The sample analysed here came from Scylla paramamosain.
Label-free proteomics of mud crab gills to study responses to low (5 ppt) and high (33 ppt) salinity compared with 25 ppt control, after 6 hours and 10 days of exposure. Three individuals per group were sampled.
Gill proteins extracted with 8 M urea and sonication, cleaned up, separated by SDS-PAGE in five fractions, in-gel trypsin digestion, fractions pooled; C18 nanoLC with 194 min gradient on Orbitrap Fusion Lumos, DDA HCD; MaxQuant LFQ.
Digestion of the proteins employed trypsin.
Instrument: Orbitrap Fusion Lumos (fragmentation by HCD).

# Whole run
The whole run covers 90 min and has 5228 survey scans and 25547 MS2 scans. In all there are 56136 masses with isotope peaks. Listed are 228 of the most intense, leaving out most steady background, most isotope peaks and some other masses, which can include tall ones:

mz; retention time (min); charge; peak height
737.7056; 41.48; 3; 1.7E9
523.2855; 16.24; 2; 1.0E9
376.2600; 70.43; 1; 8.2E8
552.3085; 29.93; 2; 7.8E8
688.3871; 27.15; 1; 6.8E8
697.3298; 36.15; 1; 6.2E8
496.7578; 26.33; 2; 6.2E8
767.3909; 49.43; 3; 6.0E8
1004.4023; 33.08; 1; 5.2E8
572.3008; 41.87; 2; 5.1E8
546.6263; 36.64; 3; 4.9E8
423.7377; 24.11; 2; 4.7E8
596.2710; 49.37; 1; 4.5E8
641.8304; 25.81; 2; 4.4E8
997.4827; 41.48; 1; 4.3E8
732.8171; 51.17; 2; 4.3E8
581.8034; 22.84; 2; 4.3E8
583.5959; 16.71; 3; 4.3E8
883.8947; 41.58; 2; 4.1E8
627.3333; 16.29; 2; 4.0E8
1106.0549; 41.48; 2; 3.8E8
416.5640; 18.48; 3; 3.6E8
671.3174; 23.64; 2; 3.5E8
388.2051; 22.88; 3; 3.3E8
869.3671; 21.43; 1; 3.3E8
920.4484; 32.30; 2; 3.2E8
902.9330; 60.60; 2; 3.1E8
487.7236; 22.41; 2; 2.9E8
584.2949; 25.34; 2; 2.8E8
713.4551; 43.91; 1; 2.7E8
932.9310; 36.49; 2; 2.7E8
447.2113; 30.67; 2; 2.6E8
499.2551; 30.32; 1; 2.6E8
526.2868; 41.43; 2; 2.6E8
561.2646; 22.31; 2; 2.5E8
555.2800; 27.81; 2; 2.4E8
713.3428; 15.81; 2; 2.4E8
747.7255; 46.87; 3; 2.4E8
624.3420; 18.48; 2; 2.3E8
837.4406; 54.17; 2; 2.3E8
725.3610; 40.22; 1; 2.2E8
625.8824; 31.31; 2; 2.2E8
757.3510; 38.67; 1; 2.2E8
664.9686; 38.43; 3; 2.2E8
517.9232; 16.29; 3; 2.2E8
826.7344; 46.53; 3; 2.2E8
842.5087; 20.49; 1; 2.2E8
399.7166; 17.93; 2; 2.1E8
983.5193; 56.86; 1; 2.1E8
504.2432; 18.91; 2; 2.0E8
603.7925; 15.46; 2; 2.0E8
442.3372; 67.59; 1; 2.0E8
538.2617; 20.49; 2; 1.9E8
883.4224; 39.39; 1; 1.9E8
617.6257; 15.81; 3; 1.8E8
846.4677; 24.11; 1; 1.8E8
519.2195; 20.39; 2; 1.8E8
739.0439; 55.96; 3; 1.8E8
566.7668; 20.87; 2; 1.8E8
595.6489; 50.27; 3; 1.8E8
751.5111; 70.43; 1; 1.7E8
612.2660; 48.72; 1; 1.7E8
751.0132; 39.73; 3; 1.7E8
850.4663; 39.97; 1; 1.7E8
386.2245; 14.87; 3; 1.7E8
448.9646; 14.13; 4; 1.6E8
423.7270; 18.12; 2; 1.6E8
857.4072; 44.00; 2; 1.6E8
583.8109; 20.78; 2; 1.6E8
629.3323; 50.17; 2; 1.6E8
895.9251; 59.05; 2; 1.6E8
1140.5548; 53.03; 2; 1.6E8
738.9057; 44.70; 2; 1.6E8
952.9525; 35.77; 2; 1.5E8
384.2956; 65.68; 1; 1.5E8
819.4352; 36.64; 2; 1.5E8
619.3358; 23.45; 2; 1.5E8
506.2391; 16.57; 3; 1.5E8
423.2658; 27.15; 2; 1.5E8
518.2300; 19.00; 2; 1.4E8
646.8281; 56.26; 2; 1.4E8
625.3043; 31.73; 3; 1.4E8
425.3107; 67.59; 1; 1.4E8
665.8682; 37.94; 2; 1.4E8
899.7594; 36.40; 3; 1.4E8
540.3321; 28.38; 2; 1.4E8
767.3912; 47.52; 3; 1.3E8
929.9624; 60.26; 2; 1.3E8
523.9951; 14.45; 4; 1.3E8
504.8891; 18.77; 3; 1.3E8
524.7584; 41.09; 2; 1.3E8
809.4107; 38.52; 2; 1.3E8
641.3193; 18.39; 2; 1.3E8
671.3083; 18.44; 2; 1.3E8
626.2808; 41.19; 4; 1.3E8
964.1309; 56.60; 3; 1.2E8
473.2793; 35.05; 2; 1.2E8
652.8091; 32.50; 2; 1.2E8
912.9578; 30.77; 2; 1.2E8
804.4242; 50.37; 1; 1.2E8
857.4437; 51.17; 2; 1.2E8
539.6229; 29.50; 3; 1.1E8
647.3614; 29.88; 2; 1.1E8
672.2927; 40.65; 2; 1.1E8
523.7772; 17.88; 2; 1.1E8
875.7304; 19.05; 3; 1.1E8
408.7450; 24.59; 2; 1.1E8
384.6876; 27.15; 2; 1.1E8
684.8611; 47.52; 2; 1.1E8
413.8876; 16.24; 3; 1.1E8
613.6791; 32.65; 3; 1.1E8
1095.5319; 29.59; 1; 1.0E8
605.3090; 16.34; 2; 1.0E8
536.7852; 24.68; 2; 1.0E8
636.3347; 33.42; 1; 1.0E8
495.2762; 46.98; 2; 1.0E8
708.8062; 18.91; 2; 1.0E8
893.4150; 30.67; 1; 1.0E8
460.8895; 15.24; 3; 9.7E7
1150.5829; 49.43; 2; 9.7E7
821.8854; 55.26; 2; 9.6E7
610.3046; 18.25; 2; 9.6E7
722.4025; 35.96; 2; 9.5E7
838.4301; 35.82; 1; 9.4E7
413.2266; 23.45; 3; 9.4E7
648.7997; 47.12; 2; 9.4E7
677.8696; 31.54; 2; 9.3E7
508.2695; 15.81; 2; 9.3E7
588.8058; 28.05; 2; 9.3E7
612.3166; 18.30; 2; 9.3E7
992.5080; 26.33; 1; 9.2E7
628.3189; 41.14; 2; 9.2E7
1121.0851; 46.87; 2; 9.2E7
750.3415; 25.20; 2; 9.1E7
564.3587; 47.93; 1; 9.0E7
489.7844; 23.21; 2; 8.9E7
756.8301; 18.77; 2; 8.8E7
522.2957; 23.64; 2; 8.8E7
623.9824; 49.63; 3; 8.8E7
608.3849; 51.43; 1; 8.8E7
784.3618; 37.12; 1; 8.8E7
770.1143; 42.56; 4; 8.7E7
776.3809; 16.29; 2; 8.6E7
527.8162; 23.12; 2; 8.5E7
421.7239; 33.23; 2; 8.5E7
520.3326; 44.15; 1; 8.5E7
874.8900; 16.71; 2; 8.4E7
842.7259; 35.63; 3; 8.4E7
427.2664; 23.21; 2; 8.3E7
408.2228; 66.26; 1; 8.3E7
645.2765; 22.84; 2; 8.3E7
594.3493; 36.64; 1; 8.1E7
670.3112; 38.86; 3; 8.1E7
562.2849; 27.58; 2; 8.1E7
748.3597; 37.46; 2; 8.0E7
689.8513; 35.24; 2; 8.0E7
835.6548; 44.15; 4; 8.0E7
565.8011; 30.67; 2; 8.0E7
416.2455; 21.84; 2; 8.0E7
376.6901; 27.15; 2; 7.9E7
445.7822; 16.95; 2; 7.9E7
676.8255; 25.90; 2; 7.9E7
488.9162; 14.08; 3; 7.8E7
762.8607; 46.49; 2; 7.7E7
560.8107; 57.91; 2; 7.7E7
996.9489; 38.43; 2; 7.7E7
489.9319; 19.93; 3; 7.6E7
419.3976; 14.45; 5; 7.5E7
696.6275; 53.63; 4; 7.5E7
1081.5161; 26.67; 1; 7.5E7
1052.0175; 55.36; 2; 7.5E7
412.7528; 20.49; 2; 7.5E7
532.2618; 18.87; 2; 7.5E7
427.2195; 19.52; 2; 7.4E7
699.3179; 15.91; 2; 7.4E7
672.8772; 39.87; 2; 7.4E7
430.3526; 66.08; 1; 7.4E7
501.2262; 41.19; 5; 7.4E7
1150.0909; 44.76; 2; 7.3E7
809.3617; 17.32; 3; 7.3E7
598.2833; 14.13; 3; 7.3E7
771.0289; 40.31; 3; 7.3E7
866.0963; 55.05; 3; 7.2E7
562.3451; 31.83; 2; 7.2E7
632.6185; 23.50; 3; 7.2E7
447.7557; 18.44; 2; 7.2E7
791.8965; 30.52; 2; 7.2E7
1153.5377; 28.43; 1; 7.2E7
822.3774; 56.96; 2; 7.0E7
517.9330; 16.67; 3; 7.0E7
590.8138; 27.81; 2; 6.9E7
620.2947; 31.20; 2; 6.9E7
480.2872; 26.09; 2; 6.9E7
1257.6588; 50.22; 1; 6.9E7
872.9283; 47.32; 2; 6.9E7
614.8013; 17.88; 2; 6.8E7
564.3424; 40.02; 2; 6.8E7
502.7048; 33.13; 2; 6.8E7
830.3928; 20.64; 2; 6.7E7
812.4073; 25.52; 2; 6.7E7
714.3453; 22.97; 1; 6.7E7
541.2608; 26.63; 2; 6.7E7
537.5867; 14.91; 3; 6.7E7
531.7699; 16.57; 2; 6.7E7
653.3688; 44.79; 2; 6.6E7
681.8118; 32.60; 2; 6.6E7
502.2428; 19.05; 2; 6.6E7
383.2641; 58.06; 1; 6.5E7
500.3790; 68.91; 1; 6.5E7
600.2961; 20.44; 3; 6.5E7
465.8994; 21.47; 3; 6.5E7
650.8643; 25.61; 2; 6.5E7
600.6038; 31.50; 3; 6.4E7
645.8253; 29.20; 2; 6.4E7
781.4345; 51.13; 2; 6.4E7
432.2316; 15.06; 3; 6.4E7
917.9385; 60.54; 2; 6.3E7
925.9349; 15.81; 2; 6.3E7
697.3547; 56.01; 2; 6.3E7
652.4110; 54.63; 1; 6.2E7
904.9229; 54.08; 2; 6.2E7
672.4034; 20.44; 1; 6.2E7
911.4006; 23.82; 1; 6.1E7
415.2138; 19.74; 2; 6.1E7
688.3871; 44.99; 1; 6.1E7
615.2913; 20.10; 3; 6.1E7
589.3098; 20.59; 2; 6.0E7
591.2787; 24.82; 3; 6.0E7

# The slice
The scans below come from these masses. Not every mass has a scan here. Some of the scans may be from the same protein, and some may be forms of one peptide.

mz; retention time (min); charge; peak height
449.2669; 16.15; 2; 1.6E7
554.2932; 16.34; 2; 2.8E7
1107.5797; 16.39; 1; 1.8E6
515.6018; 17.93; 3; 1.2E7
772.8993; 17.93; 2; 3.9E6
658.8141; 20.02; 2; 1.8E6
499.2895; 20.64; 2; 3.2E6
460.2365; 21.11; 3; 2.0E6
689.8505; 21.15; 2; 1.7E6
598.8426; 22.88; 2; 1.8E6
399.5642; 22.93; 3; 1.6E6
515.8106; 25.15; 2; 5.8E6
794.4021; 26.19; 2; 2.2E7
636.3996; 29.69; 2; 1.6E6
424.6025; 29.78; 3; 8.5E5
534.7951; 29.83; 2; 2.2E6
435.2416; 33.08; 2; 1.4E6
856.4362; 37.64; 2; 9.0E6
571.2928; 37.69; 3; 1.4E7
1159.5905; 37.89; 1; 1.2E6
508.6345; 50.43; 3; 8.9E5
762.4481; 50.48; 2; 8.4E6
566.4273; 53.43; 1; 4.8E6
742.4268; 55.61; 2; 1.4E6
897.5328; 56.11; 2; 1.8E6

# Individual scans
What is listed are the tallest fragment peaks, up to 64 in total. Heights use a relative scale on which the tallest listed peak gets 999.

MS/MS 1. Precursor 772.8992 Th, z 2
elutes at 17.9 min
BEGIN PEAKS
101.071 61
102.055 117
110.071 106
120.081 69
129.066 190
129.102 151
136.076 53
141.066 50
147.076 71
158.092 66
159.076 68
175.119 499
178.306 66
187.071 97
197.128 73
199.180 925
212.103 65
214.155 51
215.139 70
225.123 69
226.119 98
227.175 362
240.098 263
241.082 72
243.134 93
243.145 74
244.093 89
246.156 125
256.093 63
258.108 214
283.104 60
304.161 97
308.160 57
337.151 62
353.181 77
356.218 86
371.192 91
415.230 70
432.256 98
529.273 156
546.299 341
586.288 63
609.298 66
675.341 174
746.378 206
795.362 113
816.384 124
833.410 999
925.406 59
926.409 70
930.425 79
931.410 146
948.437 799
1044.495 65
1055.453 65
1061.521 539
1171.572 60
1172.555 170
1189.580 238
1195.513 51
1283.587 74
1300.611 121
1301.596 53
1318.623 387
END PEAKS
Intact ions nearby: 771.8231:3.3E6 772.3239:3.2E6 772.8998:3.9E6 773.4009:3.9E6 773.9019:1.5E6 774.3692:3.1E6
Proposed sequence: LIEQLDSAENKER (confident)
Protein: N-myc downstream regulated (O3P69_004730, A0AAW0UAY8)
Peaks accounted for:
y1 +R 175.119
y2 +E 304.161
y3 +K 432.256
y4 +N 546.299
y5 +E 675.341
y6 +A 746.378
y7 +S 833.410
y8 +D 948.437
y9 +L 1061.521
y10 +Q 1189.580
y11 +E 1318.623
b2 +LI 227.175
b3 +E 356.218
y1-NH3 158.092
y3-NH3 415.230
y4-NH3 529.273
y7-NH3 816.384
y8-H2O 930.425
y8-NH3 931.410
y9-NH3 1044.495
y10-H2O 1171.572
y10-NH3 1172.555
y10-H2O++ 586.288
y11-H2O 1300.611
y11-NH3 1301.596
a2 199.180
int(SA-H2O) 141.066
int(SA) 159.076
int(IE-CO) 215.139
int(IE-H2O) 225.123
int(EQ-H2O) 240.098
int(IE) 243.134
int(NK) 243.145
int(EN) 244.093
int(EQ) 258.108
int(IEQ-H2O) 353.181
int(IEQ) 371.192
imm. Q 101.071
imm. E 102.055

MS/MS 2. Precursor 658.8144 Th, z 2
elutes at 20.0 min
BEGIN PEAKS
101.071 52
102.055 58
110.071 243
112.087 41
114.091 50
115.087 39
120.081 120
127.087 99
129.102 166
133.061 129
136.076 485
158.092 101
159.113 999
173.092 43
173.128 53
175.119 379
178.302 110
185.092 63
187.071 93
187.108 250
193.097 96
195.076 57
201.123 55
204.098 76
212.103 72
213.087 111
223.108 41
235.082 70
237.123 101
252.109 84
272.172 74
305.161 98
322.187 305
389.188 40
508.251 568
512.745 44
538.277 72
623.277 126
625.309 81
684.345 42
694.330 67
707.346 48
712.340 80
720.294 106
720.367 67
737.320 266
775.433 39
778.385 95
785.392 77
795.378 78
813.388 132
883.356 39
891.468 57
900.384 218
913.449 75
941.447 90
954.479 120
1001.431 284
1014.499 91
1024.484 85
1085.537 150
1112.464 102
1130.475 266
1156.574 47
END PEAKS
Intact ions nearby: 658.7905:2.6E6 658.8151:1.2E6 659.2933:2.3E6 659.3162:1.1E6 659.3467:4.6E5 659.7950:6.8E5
Proposed sequence: RFSFSSTQTAAN (fairly confident)
Protein: N-myc downstream regulated (O3P69_004730, A0AAW0UAY8)
Peaks accounted for:
y1 +N 133.061
y2 +A 204.098
b4 538.277
b5 +S 625.309
b6 +S 712.340
b7 +T 813.388
b8 +Q 941.447
y2-NH3 187.071
b6-H2O 694.330
b7-H2O 795.378
b9-H2O 1024.484
b9-H2O++ 512.745
a6 684.345
a7 785.392
a8 913.449
imm. Q 101.071
imm. R-NH3 112.087
imm. F 120.081
Likely co-fragmented peptide: SVETYNDGEFR, charge 2, m/z 658.79; its peaks: y1 175.119, b2 187.108, y2 322.187, y4 508.251, y5 623.277, y6 737.320, y7 900.384, y8 1001.431, y9 1130.475

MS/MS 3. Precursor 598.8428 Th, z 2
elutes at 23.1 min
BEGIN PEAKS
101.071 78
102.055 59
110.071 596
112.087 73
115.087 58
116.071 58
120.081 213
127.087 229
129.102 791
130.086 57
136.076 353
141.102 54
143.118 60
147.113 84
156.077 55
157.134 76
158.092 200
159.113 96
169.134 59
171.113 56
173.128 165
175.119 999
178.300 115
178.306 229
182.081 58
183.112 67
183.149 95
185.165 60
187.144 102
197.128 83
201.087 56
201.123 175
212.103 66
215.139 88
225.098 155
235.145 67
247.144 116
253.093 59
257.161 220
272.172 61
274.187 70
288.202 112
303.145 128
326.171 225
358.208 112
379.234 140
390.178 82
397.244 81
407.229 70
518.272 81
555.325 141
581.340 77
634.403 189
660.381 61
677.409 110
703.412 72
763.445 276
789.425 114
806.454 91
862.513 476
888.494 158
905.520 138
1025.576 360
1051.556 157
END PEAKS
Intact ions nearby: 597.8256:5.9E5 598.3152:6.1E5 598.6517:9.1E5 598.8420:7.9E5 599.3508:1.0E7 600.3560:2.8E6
Proposed sequence: KYVEAFLK(carb)R (leaning); else K(carb)YVEAFLKR (doubtful)
Protein: N-myc downstream regulated (O3P69_004730, A0AAW0UAY8)
Peaks accounted for (first sequence):
y1 +R 175.119
y5 677.409
y6 +E 806.454
y7 +V 905.520
y1-NH3 158.092
y5-NH3 660.381
y6-NH3 789.425
y7-NH3 888.494
y8-NH3 1051.556
imm. E 102.055
imm. R-NH3 112.087
imm. F 120.081
imm. Y 136.076

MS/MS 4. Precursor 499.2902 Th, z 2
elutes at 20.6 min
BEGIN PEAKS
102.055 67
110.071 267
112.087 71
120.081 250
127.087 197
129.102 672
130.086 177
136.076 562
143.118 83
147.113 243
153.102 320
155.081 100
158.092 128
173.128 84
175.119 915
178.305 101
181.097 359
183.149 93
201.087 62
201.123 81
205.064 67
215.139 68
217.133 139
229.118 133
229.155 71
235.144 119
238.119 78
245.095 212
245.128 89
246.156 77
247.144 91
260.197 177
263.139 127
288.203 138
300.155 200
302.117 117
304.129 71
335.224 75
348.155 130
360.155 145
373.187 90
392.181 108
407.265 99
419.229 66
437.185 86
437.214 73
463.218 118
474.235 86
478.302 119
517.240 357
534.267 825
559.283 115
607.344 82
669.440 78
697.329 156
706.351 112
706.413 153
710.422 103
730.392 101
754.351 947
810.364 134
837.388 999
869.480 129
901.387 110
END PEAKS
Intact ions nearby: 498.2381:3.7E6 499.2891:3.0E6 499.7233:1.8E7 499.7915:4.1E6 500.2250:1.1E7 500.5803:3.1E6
Proposed sequence: KYVEAFLK (confident)
Protein: N-myc downstream regulated (O3P69_004730, A0AAW0UAY8)
Peaks accounted for:
y1 +K 147.113
y2 +L 260.197
y3 +F 407.265
y4 +A 478.302
y5 +E 607.344
y6 +V 706.413
y7 +Y 869.480
y1-H2O 129.102
y1-NH3 130.086
imm. E 102.055
imm. F 120.081
imm. Y 136.076

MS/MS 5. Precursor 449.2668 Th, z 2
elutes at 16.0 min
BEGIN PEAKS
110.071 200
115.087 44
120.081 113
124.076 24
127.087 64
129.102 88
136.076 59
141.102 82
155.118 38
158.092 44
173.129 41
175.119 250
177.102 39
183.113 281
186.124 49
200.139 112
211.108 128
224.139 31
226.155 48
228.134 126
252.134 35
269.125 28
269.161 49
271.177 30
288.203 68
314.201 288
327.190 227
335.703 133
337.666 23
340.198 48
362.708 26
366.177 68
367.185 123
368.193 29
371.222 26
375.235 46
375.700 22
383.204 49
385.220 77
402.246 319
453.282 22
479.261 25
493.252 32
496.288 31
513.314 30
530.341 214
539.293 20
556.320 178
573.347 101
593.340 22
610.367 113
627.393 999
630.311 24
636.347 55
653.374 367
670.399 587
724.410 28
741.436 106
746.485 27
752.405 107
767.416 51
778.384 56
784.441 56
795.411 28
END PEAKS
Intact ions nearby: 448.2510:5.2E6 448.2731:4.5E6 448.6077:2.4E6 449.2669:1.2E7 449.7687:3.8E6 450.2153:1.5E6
Proposed sequence: INPK(carb)NLR (leaning); else (carb)-INPKNLR (doubtful)
Protein: N-myc downstream regulated (O3P69_004730, A0AAW0UAY8)
Peaks accounted for (first sequence):
y1 +R 175.119
y2 +L 288.203
y3 +N 402.246
y4 +K(carb) 573.347
y5 +P 670.399
y5++ 335.703
y6 +N 784.441
b2 +IN 228.134
b4 +PK(carb) 496.288
y1-NH3 158.092
y2-NH3 271.177
y3-NH3 385.220
y4-NH3 556.320
y5-NH3 653.374
y5-NH3++ 327.190
y6-NH3 767.416
b2-NH3 211.108
b4-NH3 479.261
a2 200.139
int(PK(carb)) 269.161
int(NPK(carb)) 383.204

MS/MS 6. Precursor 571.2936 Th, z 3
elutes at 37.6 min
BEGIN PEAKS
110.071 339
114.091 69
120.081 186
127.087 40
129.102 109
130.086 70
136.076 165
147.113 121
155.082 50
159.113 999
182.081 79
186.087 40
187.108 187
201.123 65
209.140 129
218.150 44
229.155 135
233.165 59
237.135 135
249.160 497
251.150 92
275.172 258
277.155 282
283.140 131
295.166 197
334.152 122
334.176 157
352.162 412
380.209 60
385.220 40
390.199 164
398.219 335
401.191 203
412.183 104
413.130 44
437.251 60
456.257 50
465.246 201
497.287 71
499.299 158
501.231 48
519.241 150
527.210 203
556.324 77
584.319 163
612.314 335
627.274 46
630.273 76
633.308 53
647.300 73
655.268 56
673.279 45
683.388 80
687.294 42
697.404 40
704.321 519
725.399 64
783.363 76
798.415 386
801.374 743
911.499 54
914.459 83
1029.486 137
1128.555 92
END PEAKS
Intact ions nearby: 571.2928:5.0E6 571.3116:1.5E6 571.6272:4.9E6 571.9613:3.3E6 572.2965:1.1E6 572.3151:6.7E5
Proposed sequence: SVFIHVDIPGQEDGAK (confident)
Protein: N-myc downstream regulated (O3P69_004730, A0AAW0UAY8)
Peaks accounted for:
y1 +K 147.113
y2 +A 218.150
y3 +G 275.172
y4 +D 390.199
y5 +E 519.241
y6 +Q 647.300
y7 +G 704.321
y8 +P 801.374
y8++ 401.191
y9 +I 914.459
y10 +D 1029.486
y11 +V 1128.555
y12++ +H 633.308
b2 +SV 187.108
b3 +F 334.176
b5 +IH 584.319
b6 +V 683.388
b7 +D 798.415
b8 +I 911.499
b8++ 456.257
y1-H2O 129.102
y1-NH3 130.086
y2-NH3 201.123
y5-H2O 501.231
y6-NH3 630.273
y7-NH3 687.294
y8-H2O 783.363
a2 159.113
a5 556.324
int(PG-CO) 127.087
int(PG) 155.082
int(GQ) 186.087
int(HV-CO) 209.140
int(HV) 237.135
int(IH) 251.150
int(PGQ) 283.140
int(HVD) 352.162
int(FIH) 398.219
int(PGQE) 412.183
int(IHVD) 465.246
int(VFIH) 497.287
int(PGQED) 527.210
imm. H 110.071
imm. F 120.081

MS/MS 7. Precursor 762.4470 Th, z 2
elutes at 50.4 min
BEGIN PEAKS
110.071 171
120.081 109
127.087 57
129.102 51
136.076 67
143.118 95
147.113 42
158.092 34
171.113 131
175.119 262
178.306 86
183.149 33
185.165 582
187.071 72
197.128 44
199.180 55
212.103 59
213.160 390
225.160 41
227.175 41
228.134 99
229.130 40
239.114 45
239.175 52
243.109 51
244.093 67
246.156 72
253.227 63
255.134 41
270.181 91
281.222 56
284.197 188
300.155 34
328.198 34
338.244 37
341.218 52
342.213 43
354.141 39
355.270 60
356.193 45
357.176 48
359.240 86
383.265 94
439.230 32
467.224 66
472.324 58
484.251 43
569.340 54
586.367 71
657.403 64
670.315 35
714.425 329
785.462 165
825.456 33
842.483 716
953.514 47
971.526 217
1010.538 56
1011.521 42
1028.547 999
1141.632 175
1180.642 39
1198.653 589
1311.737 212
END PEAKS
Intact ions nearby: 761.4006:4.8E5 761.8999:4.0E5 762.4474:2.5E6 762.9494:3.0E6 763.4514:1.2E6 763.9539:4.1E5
Proposed sequence: LVIGLGEGAGANILAR (confident)
Protein: N-myc downstream regulated (O3P69_004730, A0AAW0UAY8)
Peaks accounted for:
y1 +R 175.119
y2 +A 246.156
y3 +L 359.240
y4 +I 472.324
y5 +N 586.367
y6 +A 657.403
y7 +G 714.425
y8 +A 785.462
y9 +G 842.483
y10 +E 971.526
y11 +G 1028.547
y12 +L 1141.632
y13 +G 1198.653
y14 +I 1311.737
b2 +LV 213.160
b4 +IG 383.265
y1-NH3 158.092
y2-NH3 229.130
y3-NH3 342.213
y5-NH3 569.340
y9-NH3 825.456
y10-H2O 953.514
y11-H2O 1010.538
y11-NH3 1011.521
y13-H2O 1180.642
a2 185.165
a4 355.270
int(IG-CO) 143.118
int(IG) 171.113
int(GE) 187.071
int(IL-CO) 199.180
int(IL) 227.175
int(NI) 228.134
int(GAN) 243.109
int(GEG) 244.093
int(VIG) 270.181
int(IGL) 284.197
int(LGE) 300.155
int(NIL) 341.218
int(GANI) 356.193
int(GLGE) 357.176

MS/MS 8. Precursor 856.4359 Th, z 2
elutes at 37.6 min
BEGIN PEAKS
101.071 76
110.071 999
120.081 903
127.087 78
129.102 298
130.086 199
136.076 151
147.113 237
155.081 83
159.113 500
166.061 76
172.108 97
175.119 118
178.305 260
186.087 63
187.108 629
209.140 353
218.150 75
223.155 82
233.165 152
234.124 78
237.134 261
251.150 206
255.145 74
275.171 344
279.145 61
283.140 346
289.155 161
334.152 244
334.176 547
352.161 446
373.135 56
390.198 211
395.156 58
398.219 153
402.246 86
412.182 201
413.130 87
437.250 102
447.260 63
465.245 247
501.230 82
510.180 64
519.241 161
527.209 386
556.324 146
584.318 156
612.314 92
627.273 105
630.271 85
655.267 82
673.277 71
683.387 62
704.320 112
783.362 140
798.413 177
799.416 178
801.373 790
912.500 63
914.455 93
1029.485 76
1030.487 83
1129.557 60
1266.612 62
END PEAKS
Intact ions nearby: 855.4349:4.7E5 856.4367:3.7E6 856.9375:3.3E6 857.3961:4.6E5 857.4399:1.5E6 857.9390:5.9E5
The same neutral mass as scan 6, at another charge and at about the same time. Shared peaks include scan 6's y2, y3, y4, y5, y7, y8, y9 and y10.
Proposed sequence: SVFIHVDIPGQEDGAK (confident)
Protein: N-myc downstream regulated (O3P69_004730, A0AAW0UAY8)
Peaks accounted for:
y1 +K 147.113
y2 +A 218.150
y3 +G 275.171
y4 +D 390.198
y5 +E 519.241
y7 +GQ 704.320
y8 +P 801.373
y9 +I 914.455
y10 +D 1029.485
b2 +SV 187.108
b3 +F 334.176
b4 +I 447.260
b5 +H 584.318
b6 +V 683.387
b7 +D 798.413
y1-H2O 129.102
y1-NH3 130.086
y5-H2O 501.230
y6-NH3 630.271
y8-H2O 783.362
a2 159.113
a5 556.324
int(PG-CO) 127.087
int(PG) 155.081
int(GQ) 186.087
int(HV-CO) 209.140
int(IH-CO) 223.155
int(HV) 237.134
int(IH) 251.150
int(PGQ) 283.140
int(HVD) 352.161
int(QED) 373.135
int(FIH) 398.219
int(PGQE) 412.182
int(IHVD) 465.245
int(PGQED) 527.209
imm. Q 101.071
imm. H 110.071
imm. F 120.081
b7 isotope 799.416
y10 isotope 1030.487

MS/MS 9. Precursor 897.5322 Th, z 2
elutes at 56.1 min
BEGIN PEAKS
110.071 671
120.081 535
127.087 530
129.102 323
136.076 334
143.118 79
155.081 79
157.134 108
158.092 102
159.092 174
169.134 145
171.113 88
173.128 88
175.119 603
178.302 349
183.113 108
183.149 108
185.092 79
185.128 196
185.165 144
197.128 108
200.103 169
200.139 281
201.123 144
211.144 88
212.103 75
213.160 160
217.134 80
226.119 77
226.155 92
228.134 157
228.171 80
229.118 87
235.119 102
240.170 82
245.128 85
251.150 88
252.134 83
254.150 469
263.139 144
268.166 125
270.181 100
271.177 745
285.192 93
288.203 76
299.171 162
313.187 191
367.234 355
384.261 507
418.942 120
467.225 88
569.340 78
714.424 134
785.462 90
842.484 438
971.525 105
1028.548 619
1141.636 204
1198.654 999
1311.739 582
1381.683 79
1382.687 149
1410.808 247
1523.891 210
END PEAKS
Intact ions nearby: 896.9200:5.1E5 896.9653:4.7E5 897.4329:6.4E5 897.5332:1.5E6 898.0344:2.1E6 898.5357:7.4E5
Compared with scan 7, this peptide measures about 270.17 Da heavier. Shared peaks include that scan's y7, y8, y9, y10, y11, y12, y13 and y14.
Proposed sequence: VK(carb)LVIGLGEGAGANILAR (leaning); else (carb)-VKLVIGLGEGAGANILAR (doubtful)
Protein: N-myc downstream regulated (O3P69_004730, A0AAW0UAY8)
Peaks accounted for (first sequence):
y1 +R 175.119
y7 714.424
y8 +A 785.462
y9 +G 842.484
y10 +E 971.525
y11 +G 1028.548
y12 +L 1141.636
y13 +G 1198.654
y14 +I 1311.739
y15 +V 1410.808
y16 +L 1523.891
b2 +VK(carb) 271.177
b3 +L 384.261
b12++ 569.340
y1-NH3 158.092
b2-NH3 254.150
b3-NH3 367.234
int(IG-CO) 143.118
int(LA-CO) 157.134
int(IG) 171.113
int(LA) 185.128
int(LV-CO) 185.165
int(AGA) 200.103
int(NI-CO) 200.139
int(LV) 213.160
int(NI) 228.134
int(VIG) 270.181
int(K(carb)L) 285.192
int(ANI) 299.171

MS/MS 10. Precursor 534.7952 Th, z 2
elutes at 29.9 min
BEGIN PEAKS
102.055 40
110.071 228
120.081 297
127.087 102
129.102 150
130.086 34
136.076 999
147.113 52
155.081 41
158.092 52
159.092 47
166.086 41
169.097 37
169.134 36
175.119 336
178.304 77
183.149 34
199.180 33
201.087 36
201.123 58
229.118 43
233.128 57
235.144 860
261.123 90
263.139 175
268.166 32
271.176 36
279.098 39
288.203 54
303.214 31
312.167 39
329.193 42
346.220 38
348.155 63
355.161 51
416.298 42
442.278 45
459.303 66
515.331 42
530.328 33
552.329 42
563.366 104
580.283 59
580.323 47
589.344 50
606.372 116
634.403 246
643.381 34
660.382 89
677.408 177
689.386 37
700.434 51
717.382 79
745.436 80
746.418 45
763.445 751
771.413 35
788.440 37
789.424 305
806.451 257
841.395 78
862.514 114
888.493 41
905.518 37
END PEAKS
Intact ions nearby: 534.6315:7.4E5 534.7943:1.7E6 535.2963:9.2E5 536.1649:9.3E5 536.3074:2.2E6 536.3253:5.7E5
Proposed sequence: YVEAFLK(carb)R (fairly confident)
Protein: N-myc downstream regulated (O3P69_004730, A0AAW0UAY8)
Peaks accounted for:
y1 +R 175.119
y2 +K(carb) 346.220
y3 +L 459.303
y4 +F 606.372
y5 +A 677.408
y6 +E 806.451
y7 +V 905.518
b2 +YV 263.139
y1-NH3 158.092
y2-NH3 329.193
y3-NH3 442.278
y4-NH3 589.344
y5-NH3 660.382
y6-H2O 788.440
y6-NH3 789.424
y7-NH3 888.493
a2 235.144
int(EA) 201.087
int(VE-CO) 201.123
int(VE) 229.118
int(EAF) 348.155
imm. E 102.055
imm. F 120.081
imm. Y 136.076

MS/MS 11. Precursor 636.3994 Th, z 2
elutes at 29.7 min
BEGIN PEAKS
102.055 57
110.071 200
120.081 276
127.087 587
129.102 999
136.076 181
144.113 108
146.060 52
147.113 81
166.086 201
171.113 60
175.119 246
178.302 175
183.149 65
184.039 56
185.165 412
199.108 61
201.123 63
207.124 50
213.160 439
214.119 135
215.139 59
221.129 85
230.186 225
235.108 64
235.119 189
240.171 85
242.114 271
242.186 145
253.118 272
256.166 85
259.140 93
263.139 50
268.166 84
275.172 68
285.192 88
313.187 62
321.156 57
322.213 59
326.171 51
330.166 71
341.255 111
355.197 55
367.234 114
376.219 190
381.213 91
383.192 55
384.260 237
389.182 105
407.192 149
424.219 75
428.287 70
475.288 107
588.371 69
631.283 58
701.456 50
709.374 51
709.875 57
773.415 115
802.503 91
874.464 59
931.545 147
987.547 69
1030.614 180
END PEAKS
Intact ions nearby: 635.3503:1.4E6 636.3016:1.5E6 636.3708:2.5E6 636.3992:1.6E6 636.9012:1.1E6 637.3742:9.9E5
Proposed sequence: LKVETLLVTGAK (fairly confident)
Protein: N-myc downstream regulated (O3P69_004730, A0AAW0UAY8)
Peaks accounted for:
y1 +K 147.113
y3 +GA 275.172
y4 +T 376.219
y5 +V 475.288
y6 +L 588.371
y7 +L 701.456
y8 +T 802.503
y9 +E 931.545
y10 +V 1030.614
b2 +LK 242.186
b3 +V 341.255
y1-H2O 129.102
y2-NH3 201.123
imm. E 102.055

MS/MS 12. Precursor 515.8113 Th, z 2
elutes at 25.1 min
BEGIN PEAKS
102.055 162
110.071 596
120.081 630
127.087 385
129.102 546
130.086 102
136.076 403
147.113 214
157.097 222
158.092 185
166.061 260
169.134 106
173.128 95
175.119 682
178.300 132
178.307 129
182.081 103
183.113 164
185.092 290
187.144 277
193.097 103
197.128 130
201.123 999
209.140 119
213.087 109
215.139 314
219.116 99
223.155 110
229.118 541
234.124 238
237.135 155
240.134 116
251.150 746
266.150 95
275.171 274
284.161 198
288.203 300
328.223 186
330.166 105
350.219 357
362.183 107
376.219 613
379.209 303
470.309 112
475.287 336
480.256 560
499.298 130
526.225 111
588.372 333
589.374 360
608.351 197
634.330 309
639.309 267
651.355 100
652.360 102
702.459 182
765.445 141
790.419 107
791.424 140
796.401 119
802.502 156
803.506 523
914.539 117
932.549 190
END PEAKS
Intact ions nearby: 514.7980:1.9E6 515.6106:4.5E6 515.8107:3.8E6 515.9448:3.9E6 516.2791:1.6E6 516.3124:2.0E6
Relative to scan 11, this peptide measures about 241.18 Da lighter. Recurring here: that scan's y1, y3, y4, y5, y6 and y8.
Proposed sequence: VETLLVTGAK (confident)
Protein: N-myc downstream regulated (O3P69_004730, A0AAW0UAY8)
Peaks accounted for:
y1 +K 147.113
y3 +GA 275.171
y4 +T 376.219
y5 +V 475.287
y6 +L 588.372
y8 +TL 802.502
b2 +VE 229.118
b3 +T 330.166
y1-H2O 129.102
y1-NH3 130.086
a2 201.123
int(TLL) 328.223
imm. E 102.055

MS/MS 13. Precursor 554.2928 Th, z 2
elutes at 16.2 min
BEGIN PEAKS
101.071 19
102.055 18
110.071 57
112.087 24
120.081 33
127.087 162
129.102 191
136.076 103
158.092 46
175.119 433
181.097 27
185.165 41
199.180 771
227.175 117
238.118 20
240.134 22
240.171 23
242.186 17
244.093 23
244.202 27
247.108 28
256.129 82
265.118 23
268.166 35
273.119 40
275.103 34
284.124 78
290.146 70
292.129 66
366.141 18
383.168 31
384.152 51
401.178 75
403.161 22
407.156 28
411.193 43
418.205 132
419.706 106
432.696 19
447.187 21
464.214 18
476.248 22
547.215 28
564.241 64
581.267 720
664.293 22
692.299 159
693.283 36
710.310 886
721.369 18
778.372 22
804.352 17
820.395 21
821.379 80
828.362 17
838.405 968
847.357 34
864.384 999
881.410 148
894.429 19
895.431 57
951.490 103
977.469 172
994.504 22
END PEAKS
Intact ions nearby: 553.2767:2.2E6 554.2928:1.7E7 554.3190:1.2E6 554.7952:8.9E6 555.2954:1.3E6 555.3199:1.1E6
Proposed sequence: (carb)-LIKEYQDR (fairly confident)
Protein: N-myc downstream regulated (O3P69_004730, A0AAW0UAY8)
Peaks accounted for:
y1 +R 175.119
y2 +D 290.146
y3 +Q 418.205
y4 +Y 581.267
y5 +E 710.310
y6 +K 838.405
y6++ 419.706
y7 +I 951.490
y7++ 476.248
y1-NH3 158.092
y2-NH3 273.119
y3-NH3 401.178
y4-NH3 564.241
y5-H2O 692.299
y5-NH3 693.283
y6-H2O 820.395
y6-NH3 821.379
y6-NH3++ 411.193
a1 129.102
a2 242.186
int(QD) 244.093
int(YQ) 292.129
int(YQD) 407.156
imm. Q 101.071
imm. E 102.055
imm. R-NH3 112.087
imm. Y 136.076

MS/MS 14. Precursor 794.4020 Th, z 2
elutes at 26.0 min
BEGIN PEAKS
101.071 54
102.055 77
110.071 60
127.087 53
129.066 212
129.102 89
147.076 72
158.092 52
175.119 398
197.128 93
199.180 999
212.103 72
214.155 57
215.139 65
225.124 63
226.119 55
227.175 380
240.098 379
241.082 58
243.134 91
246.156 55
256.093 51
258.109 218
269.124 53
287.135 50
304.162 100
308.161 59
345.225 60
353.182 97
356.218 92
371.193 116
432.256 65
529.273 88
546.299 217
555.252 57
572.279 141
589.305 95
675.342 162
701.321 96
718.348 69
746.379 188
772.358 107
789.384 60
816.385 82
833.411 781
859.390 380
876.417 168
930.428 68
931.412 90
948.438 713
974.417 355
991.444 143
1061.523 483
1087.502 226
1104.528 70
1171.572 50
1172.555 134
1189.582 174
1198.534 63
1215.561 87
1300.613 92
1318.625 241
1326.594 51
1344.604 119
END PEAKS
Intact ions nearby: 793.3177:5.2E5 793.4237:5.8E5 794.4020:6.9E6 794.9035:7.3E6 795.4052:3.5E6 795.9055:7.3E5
Relative to scan 1, the neutral mass is about 43.01 Da heavier. Recurring here: that scan's y4, y5, y6, y7, y8, y9, y10 and y11.
Proposed sequence: (carb)-LIEQLDSAENKER (leaning)
Protein: N-myc downstream regulated (O3P69_004730, A0AAW0UAY8), if the peptide is right
Peaks accounted for:
y1 +R 175.119
y2 +E 304.162
y3 +K 432.256
y4 +N 546.299
y5 +E 675.342
y6 +A 746.379
y7 +S 833.411
y8 +D 948.438
y9 +L 1061.523
y10 +Q 1189.582
y11 +E 1318.625
y1-NH3 158.092
y2-NH3 287.135
y4-NH3 529.273
y7-NH3 816.385
y8-H2O 930.428
y8-NH3 931.412
y10-H2O 1171.572
y10-NH3 1172.555
y11-H2O 1300.613
a1 129.102
int(IE-CO) 215.139
int(IE-H2O) 225.124
int(EQ-H2O) 240.098
int(IE) 243.134
int(EQ) 258.109
int(IEQ-H2O) 353.182
int(IEQ) 371.193
imm. Q 101.071
imm. E 102.055

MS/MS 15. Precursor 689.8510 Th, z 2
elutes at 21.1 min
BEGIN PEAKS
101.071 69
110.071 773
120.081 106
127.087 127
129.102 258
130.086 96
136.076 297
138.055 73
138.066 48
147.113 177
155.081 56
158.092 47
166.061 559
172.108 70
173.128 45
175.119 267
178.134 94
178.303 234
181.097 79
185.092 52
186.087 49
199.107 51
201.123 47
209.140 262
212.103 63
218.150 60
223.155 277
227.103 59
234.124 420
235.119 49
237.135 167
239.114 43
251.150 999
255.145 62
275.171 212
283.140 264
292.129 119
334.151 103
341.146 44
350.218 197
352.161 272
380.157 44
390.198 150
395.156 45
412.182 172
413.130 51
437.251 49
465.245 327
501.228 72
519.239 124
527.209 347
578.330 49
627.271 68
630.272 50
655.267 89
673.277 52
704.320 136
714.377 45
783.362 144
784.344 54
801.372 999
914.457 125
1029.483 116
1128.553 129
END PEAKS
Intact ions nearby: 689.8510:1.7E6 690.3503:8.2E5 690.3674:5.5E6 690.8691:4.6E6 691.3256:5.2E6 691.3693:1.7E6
Against scan 8, this peptide measures about 333.17 Da lighter. The peaks in common include scan 8's y2, y3, y4, y5, y7, y8, y9 and y10. Moved by the same mass: scan 8's b5 to 251.150 (b2 here), b6 to 350.218 (b3 here), b7 to 465.245 (b4 here).
Proposed sequence: IHVDIPGQEDGAK (confident)
Protein: N-myc downstream regulated (O3P69_004730, A0AAW0UAY8)
Peaks accounted for:
y1 +K 147.113
y2 +A 218.150
y3 +G 275.171
y4 +D 390.198
y5 +E 519.239
y7 +GQ 704.320
y8 +P 801.372
y9 +I 914.457
y10 +D 1029.483
y11 +V 1128.553
b2 +IH 251.150
b3 +V 350.218
b4 +D 465.245
b5 +I 578.330
y1-H2O 129.102
y1-NH3 130.086
y2-NH3 201.123
y5-H2O 501.228
y6-NH3 630.272
y8-H2O 783.362
y8-NH3 784.344
a2 223.155
a4 437.251
int(PG-CO) 127.087
int(PG) 155.081
int(GQ-CO) 158.092
int(GQ) 186.087
int(HV-CO) 209.140
int(HV) 237.135
int(PGQ) 283.140
int(HVD) 352.161
int(PGQE) 412.182
int(PGQED) 527.209
imm. Q 101.071
imm. H 110.071

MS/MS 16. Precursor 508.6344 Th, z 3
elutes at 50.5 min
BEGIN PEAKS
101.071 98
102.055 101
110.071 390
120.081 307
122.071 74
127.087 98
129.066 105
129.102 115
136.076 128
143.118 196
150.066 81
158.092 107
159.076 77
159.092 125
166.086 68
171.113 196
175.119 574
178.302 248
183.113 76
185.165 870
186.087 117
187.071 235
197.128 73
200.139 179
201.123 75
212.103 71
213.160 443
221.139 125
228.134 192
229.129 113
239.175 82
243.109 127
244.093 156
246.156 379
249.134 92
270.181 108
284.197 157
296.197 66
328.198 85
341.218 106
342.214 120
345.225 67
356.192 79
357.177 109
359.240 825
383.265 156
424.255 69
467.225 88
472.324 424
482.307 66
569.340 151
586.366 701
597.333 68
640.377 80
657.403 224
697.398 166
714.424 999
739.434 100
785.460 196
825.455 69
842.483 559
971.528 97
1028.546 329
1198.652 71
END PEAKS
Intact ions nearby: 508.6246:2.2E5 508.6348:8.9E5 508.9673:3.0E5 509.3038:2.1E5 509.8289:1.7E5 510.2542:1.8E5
The same neutral mass as scan 7, in a different charge state and at about the same time. Recurring here: that scan's y5, y6, y7, y8, y9, y10, y11 and y13.
Proposed sequence: LVIGLGEGAGANILAR (confident)
Protein: N-myc downstream regulated (O3P69_004730, A0AAW0UAY8)
Peaks accounted for:
y1 +R 175.119
y2 +A 246.156
y3 +L 359.240
y4 +I 472.324
y5 +N 586.366
y6 +A 657.403
y7 +G 714.424
y8 +A 785.460
y9 +G 842.483
y10 +E 971.528
y11 +G 1028.546
y13 +GL 1198.652
b2 +LV 213.160
b4 +IG 383.265
b8 739.434
y1-NH3 158.092
y2-NH3 229.129
y3-NH3 342.214
y5-NH3 569.340
y6-NH3 640.377
y7-NH3 697.398
y9-NH3 825.455
a2 185.165
int(GA-CO) 101.071
int(GA) 129.066
int(IG-CO) 143.118
int(GE-CO) 159.076
int(IG) 171.113
int(AN) 186.087
int(GE) 187.071
int(NI-CO) 200.139
int(NI) 228.134
int(GAN) 243.109
int(GEG) 244.093
int(VIG) 270.181
int(IGL) 284.197
int(NIL) 341.218
int(GANI) 356.192
int(GLGE) 357.177
imm. E 102.055

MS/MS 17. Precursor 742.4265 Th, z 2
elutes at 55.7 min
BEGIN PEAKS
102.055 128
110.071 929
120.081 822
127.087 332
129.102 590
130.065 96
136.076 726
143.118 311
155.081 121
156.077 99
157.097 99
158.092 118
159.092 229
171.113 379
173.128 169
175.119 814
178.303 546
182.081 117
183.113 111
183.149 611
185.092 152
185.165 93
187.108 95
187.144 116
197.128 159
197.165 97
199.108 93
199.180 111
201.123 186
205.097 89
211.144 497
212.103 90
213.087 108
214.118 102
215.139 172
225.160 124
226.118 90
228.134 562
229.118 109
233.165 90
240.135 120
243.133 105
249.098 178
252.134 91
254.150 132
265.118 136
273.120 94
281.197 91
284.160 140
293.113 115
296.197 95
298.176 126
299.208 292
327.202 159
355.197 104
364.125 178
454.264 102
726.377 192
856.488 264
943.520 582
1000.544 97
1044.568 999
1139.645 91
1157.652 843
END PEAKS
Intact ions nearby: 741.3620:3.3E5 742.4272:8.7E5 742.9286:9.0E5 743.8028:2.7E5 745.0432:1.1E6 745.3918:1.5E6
Proposed sequence: GLGVLTSLPLSGVDR (confident)
Protein: N-myc downstream regulated (O3P69_004730, A0AAW0UAY8)
Peaks accounted for:
y1 +R 175.119
y8 856.488
y9 +S 943.520
y10 +T 1044.568
y11 +L 1157.652
b2 +GL 171.113
b3 +G 228.134
b4 +V 327.202
y1-NH3 158.092
y2-NH3 273.120
y7-NH3 726.377
y11-H2O 1139.645
a2 143.118
a4 299.208
int(SLP) 298.176
int(PLSG) 355.197
int(PLSGV) 454.264

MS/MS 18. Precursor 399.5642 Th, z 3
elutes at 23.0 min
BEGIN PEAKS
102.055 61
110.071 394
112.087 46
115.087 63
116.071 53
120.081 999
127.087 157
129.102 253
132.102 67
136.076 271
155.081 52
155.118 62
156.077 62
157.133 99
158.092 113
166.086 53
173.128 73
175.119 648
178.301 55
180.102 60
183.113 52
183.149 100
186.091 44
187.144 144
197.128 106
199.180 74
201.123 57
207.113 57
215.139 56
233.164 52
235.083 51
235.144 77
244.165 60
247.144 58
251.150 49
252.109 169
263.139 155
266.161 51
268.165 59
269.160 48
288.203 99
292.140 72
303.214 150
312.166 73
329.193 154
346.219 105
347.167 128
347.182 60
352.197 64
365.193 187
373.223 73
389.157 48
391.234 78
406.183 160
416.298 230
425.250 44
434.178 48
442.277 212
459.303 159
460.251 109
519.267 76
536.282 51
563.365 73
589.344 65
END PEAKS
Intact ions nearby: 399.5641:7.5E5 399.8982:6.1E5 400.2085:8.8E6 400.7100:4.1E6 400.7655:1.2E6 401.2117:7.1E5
Against scan 10, the neutral mass is about 128.09 Da heavier. The peaks in common include scan 10's y1, y2 and y3. Moved by the same mass: that scan's b2 to 391.234 (b3 here).
Proposed sequence: KYVEAFLK(carb)R (fairly confident)
Protein: N-myc downstream regulated (O3P69_004730, A0AAW0UAY8)
Peaks accounted for:
y1 +R 175.119
y2 +K(carb) 346.219
y3 +L 459.303
b3 +KYV 391.234
y1-NH3 158.092
y2-NH3 329.193
y3-NH3 442.277
y4-NH3 589.344
b3-H2O 373.223
imm. E 102.055
imm. R-NH3 112.087
imm. F 120.081
imm. Y 136.076

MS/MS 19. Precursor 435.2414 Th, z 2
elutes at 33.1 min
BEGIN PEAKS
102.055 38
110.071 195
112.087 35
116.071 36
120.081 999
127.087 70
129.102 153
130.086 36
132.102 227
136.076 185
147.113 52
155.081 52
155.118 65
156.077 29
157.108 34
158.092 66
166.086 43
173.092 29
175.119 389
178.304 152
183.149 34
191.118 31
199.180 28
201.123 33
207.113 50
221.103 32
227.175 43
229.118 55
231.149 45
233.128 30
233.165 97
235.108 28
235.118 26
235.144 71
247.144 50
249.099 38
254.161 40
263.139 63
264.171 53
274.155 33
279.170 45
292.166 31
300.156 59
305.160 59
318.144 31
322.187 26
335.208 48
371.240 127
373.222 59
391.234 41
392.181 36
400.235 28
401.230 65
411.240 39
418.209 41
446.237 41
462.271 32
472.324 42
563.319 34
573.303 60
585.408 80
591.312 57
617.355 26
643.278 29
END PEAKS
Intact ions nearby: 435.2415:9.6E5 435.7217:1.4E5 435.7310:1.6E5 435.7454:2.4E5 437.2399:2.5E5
Proposed sequence: KYVEAFL (doubtful)
Protein: N-myc downstream regulated (O3P69_004730, A0AAW0UAY8), if the peptide is right
Peaks accounted for:
y1 +L 132.102
y2 +F 279.170
b2 +KY 292.166
b3 +V 391.234
b5 +EA 591.312
b2-H2O 274.155
b3-H2O 373.222
b5-H2O 573.303
a2 264.171
a5 563.319
int(VEA) 300.156
int(YVE) 392.181
imm. E 102.055
imm. F 120.081
imm. Y 136.076

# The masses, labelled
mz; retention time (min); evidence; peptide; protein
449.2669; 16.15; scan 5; INPK(carb)NLR (site uncertain); N-myc downstream regulated (A0AAW0UAY8)
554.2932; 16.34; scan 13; (carb)-LIKEYQDR; N-myc downstream regulated (A0AAW0UAY8)
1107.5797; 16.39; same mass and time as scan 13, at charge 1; (carb)-LIKEYQDR; N-myc downstream regulated (A0AAW0UAY8)
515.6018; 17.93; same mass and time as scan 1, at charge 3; LIEQLDSAENKER; N-myc downstream regulated (A0AAW0UAY8)
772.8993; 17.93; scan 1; LIEQLDSAENKER; N-myc downstream regulated (A0AAW0UAY8)
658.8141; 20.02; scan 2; RFSFSSTQTAAN; N-myc downstream regulated (A0AAW0UAY8)
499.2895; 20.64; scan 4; KYVEAFLK; N-myc downstream regulated (A0AAW0UAY8)
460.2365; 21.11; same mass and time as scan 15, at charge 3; IHVDIPGQEDGAK; N-myc downstream regulated (A0AAW0UAY8)
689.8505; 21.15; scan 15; IHVDIPGQEDGAK; N-myc downstream regulated (A0AAW0UAY8)
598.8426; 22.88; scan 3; KYVEAFLK(carb)R (site uncertain); N-myc downstream regulated (A0AAW0UAY8)
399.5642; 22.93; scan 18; KYVEAFLK(carb)R; N-myc downstream regulated (A0AAW0UAY8)
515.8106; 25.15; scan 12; VETLLVTGAK; N-myc downstream regulated (A0AAW0UAY8)
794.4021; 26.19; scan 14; (carb)-LIEQLDSAENKER (uncertain); N-myc downstream regulated (A0AAW0UAY8), if the peptide is right
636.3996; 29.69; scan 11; LKVETLLVTGAK; N-myc downstream regulated (A0AAW0UAY8)
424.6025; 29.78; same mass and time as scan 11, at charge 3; LKVETLLVTGAK; N-myc downstream regulated (A0AAW0UAY8)
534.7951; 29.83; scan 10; YVEAFLK(carb)R; N-myc downstream regulated (A0AAW0UAY8)
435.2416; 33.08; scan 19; KYVEAFL (only a guess); N-myc downstream regulated (A0AAW0UAY8), if the peptide is right
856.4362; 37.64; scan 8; SVFIHVDIPGQEDGAK; N-myc downstream regulated (A0AAW0UAY8)
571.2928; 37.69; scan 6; SVFIHVDIPGQEDGAK; N-myc downstream regulated (A0AAW0UAY8)
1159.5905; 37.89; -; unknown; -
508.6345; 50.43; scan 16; LVIGLGEGAGANILAR; N-myc downstream regulated (A0AAW0UAY8)
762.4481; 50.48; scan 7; LVIGLGEGAGANILAR; N-myc downstream regulated (A0AAW0UAY8)
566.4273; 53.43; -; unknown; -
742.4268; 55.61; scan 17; GLGVLTSLPLSGVDR; N-myc downstream regulated (A0AAW0UAY8)
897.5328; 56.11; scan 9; VK(carb)LVIGLGEGAGANILAR (site uncertain); N-myc downstream regulated (A0AAW0UAY8)

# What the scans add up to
- Scans 1, 2, 3, 4, 5, 6, 7, 8, 9, 10, 11, 12, 13, 15, 16, 17 and 18: 14 peptides of N-myc downstream regulated (O3P69_004730, A0AAW0UAY8). These scans cover residues 60-75, 102-119, 178-198, 203-218, 229-240, 288-302 and 335-346 of its 346 residues. Scans 14 and 19 may belong here too.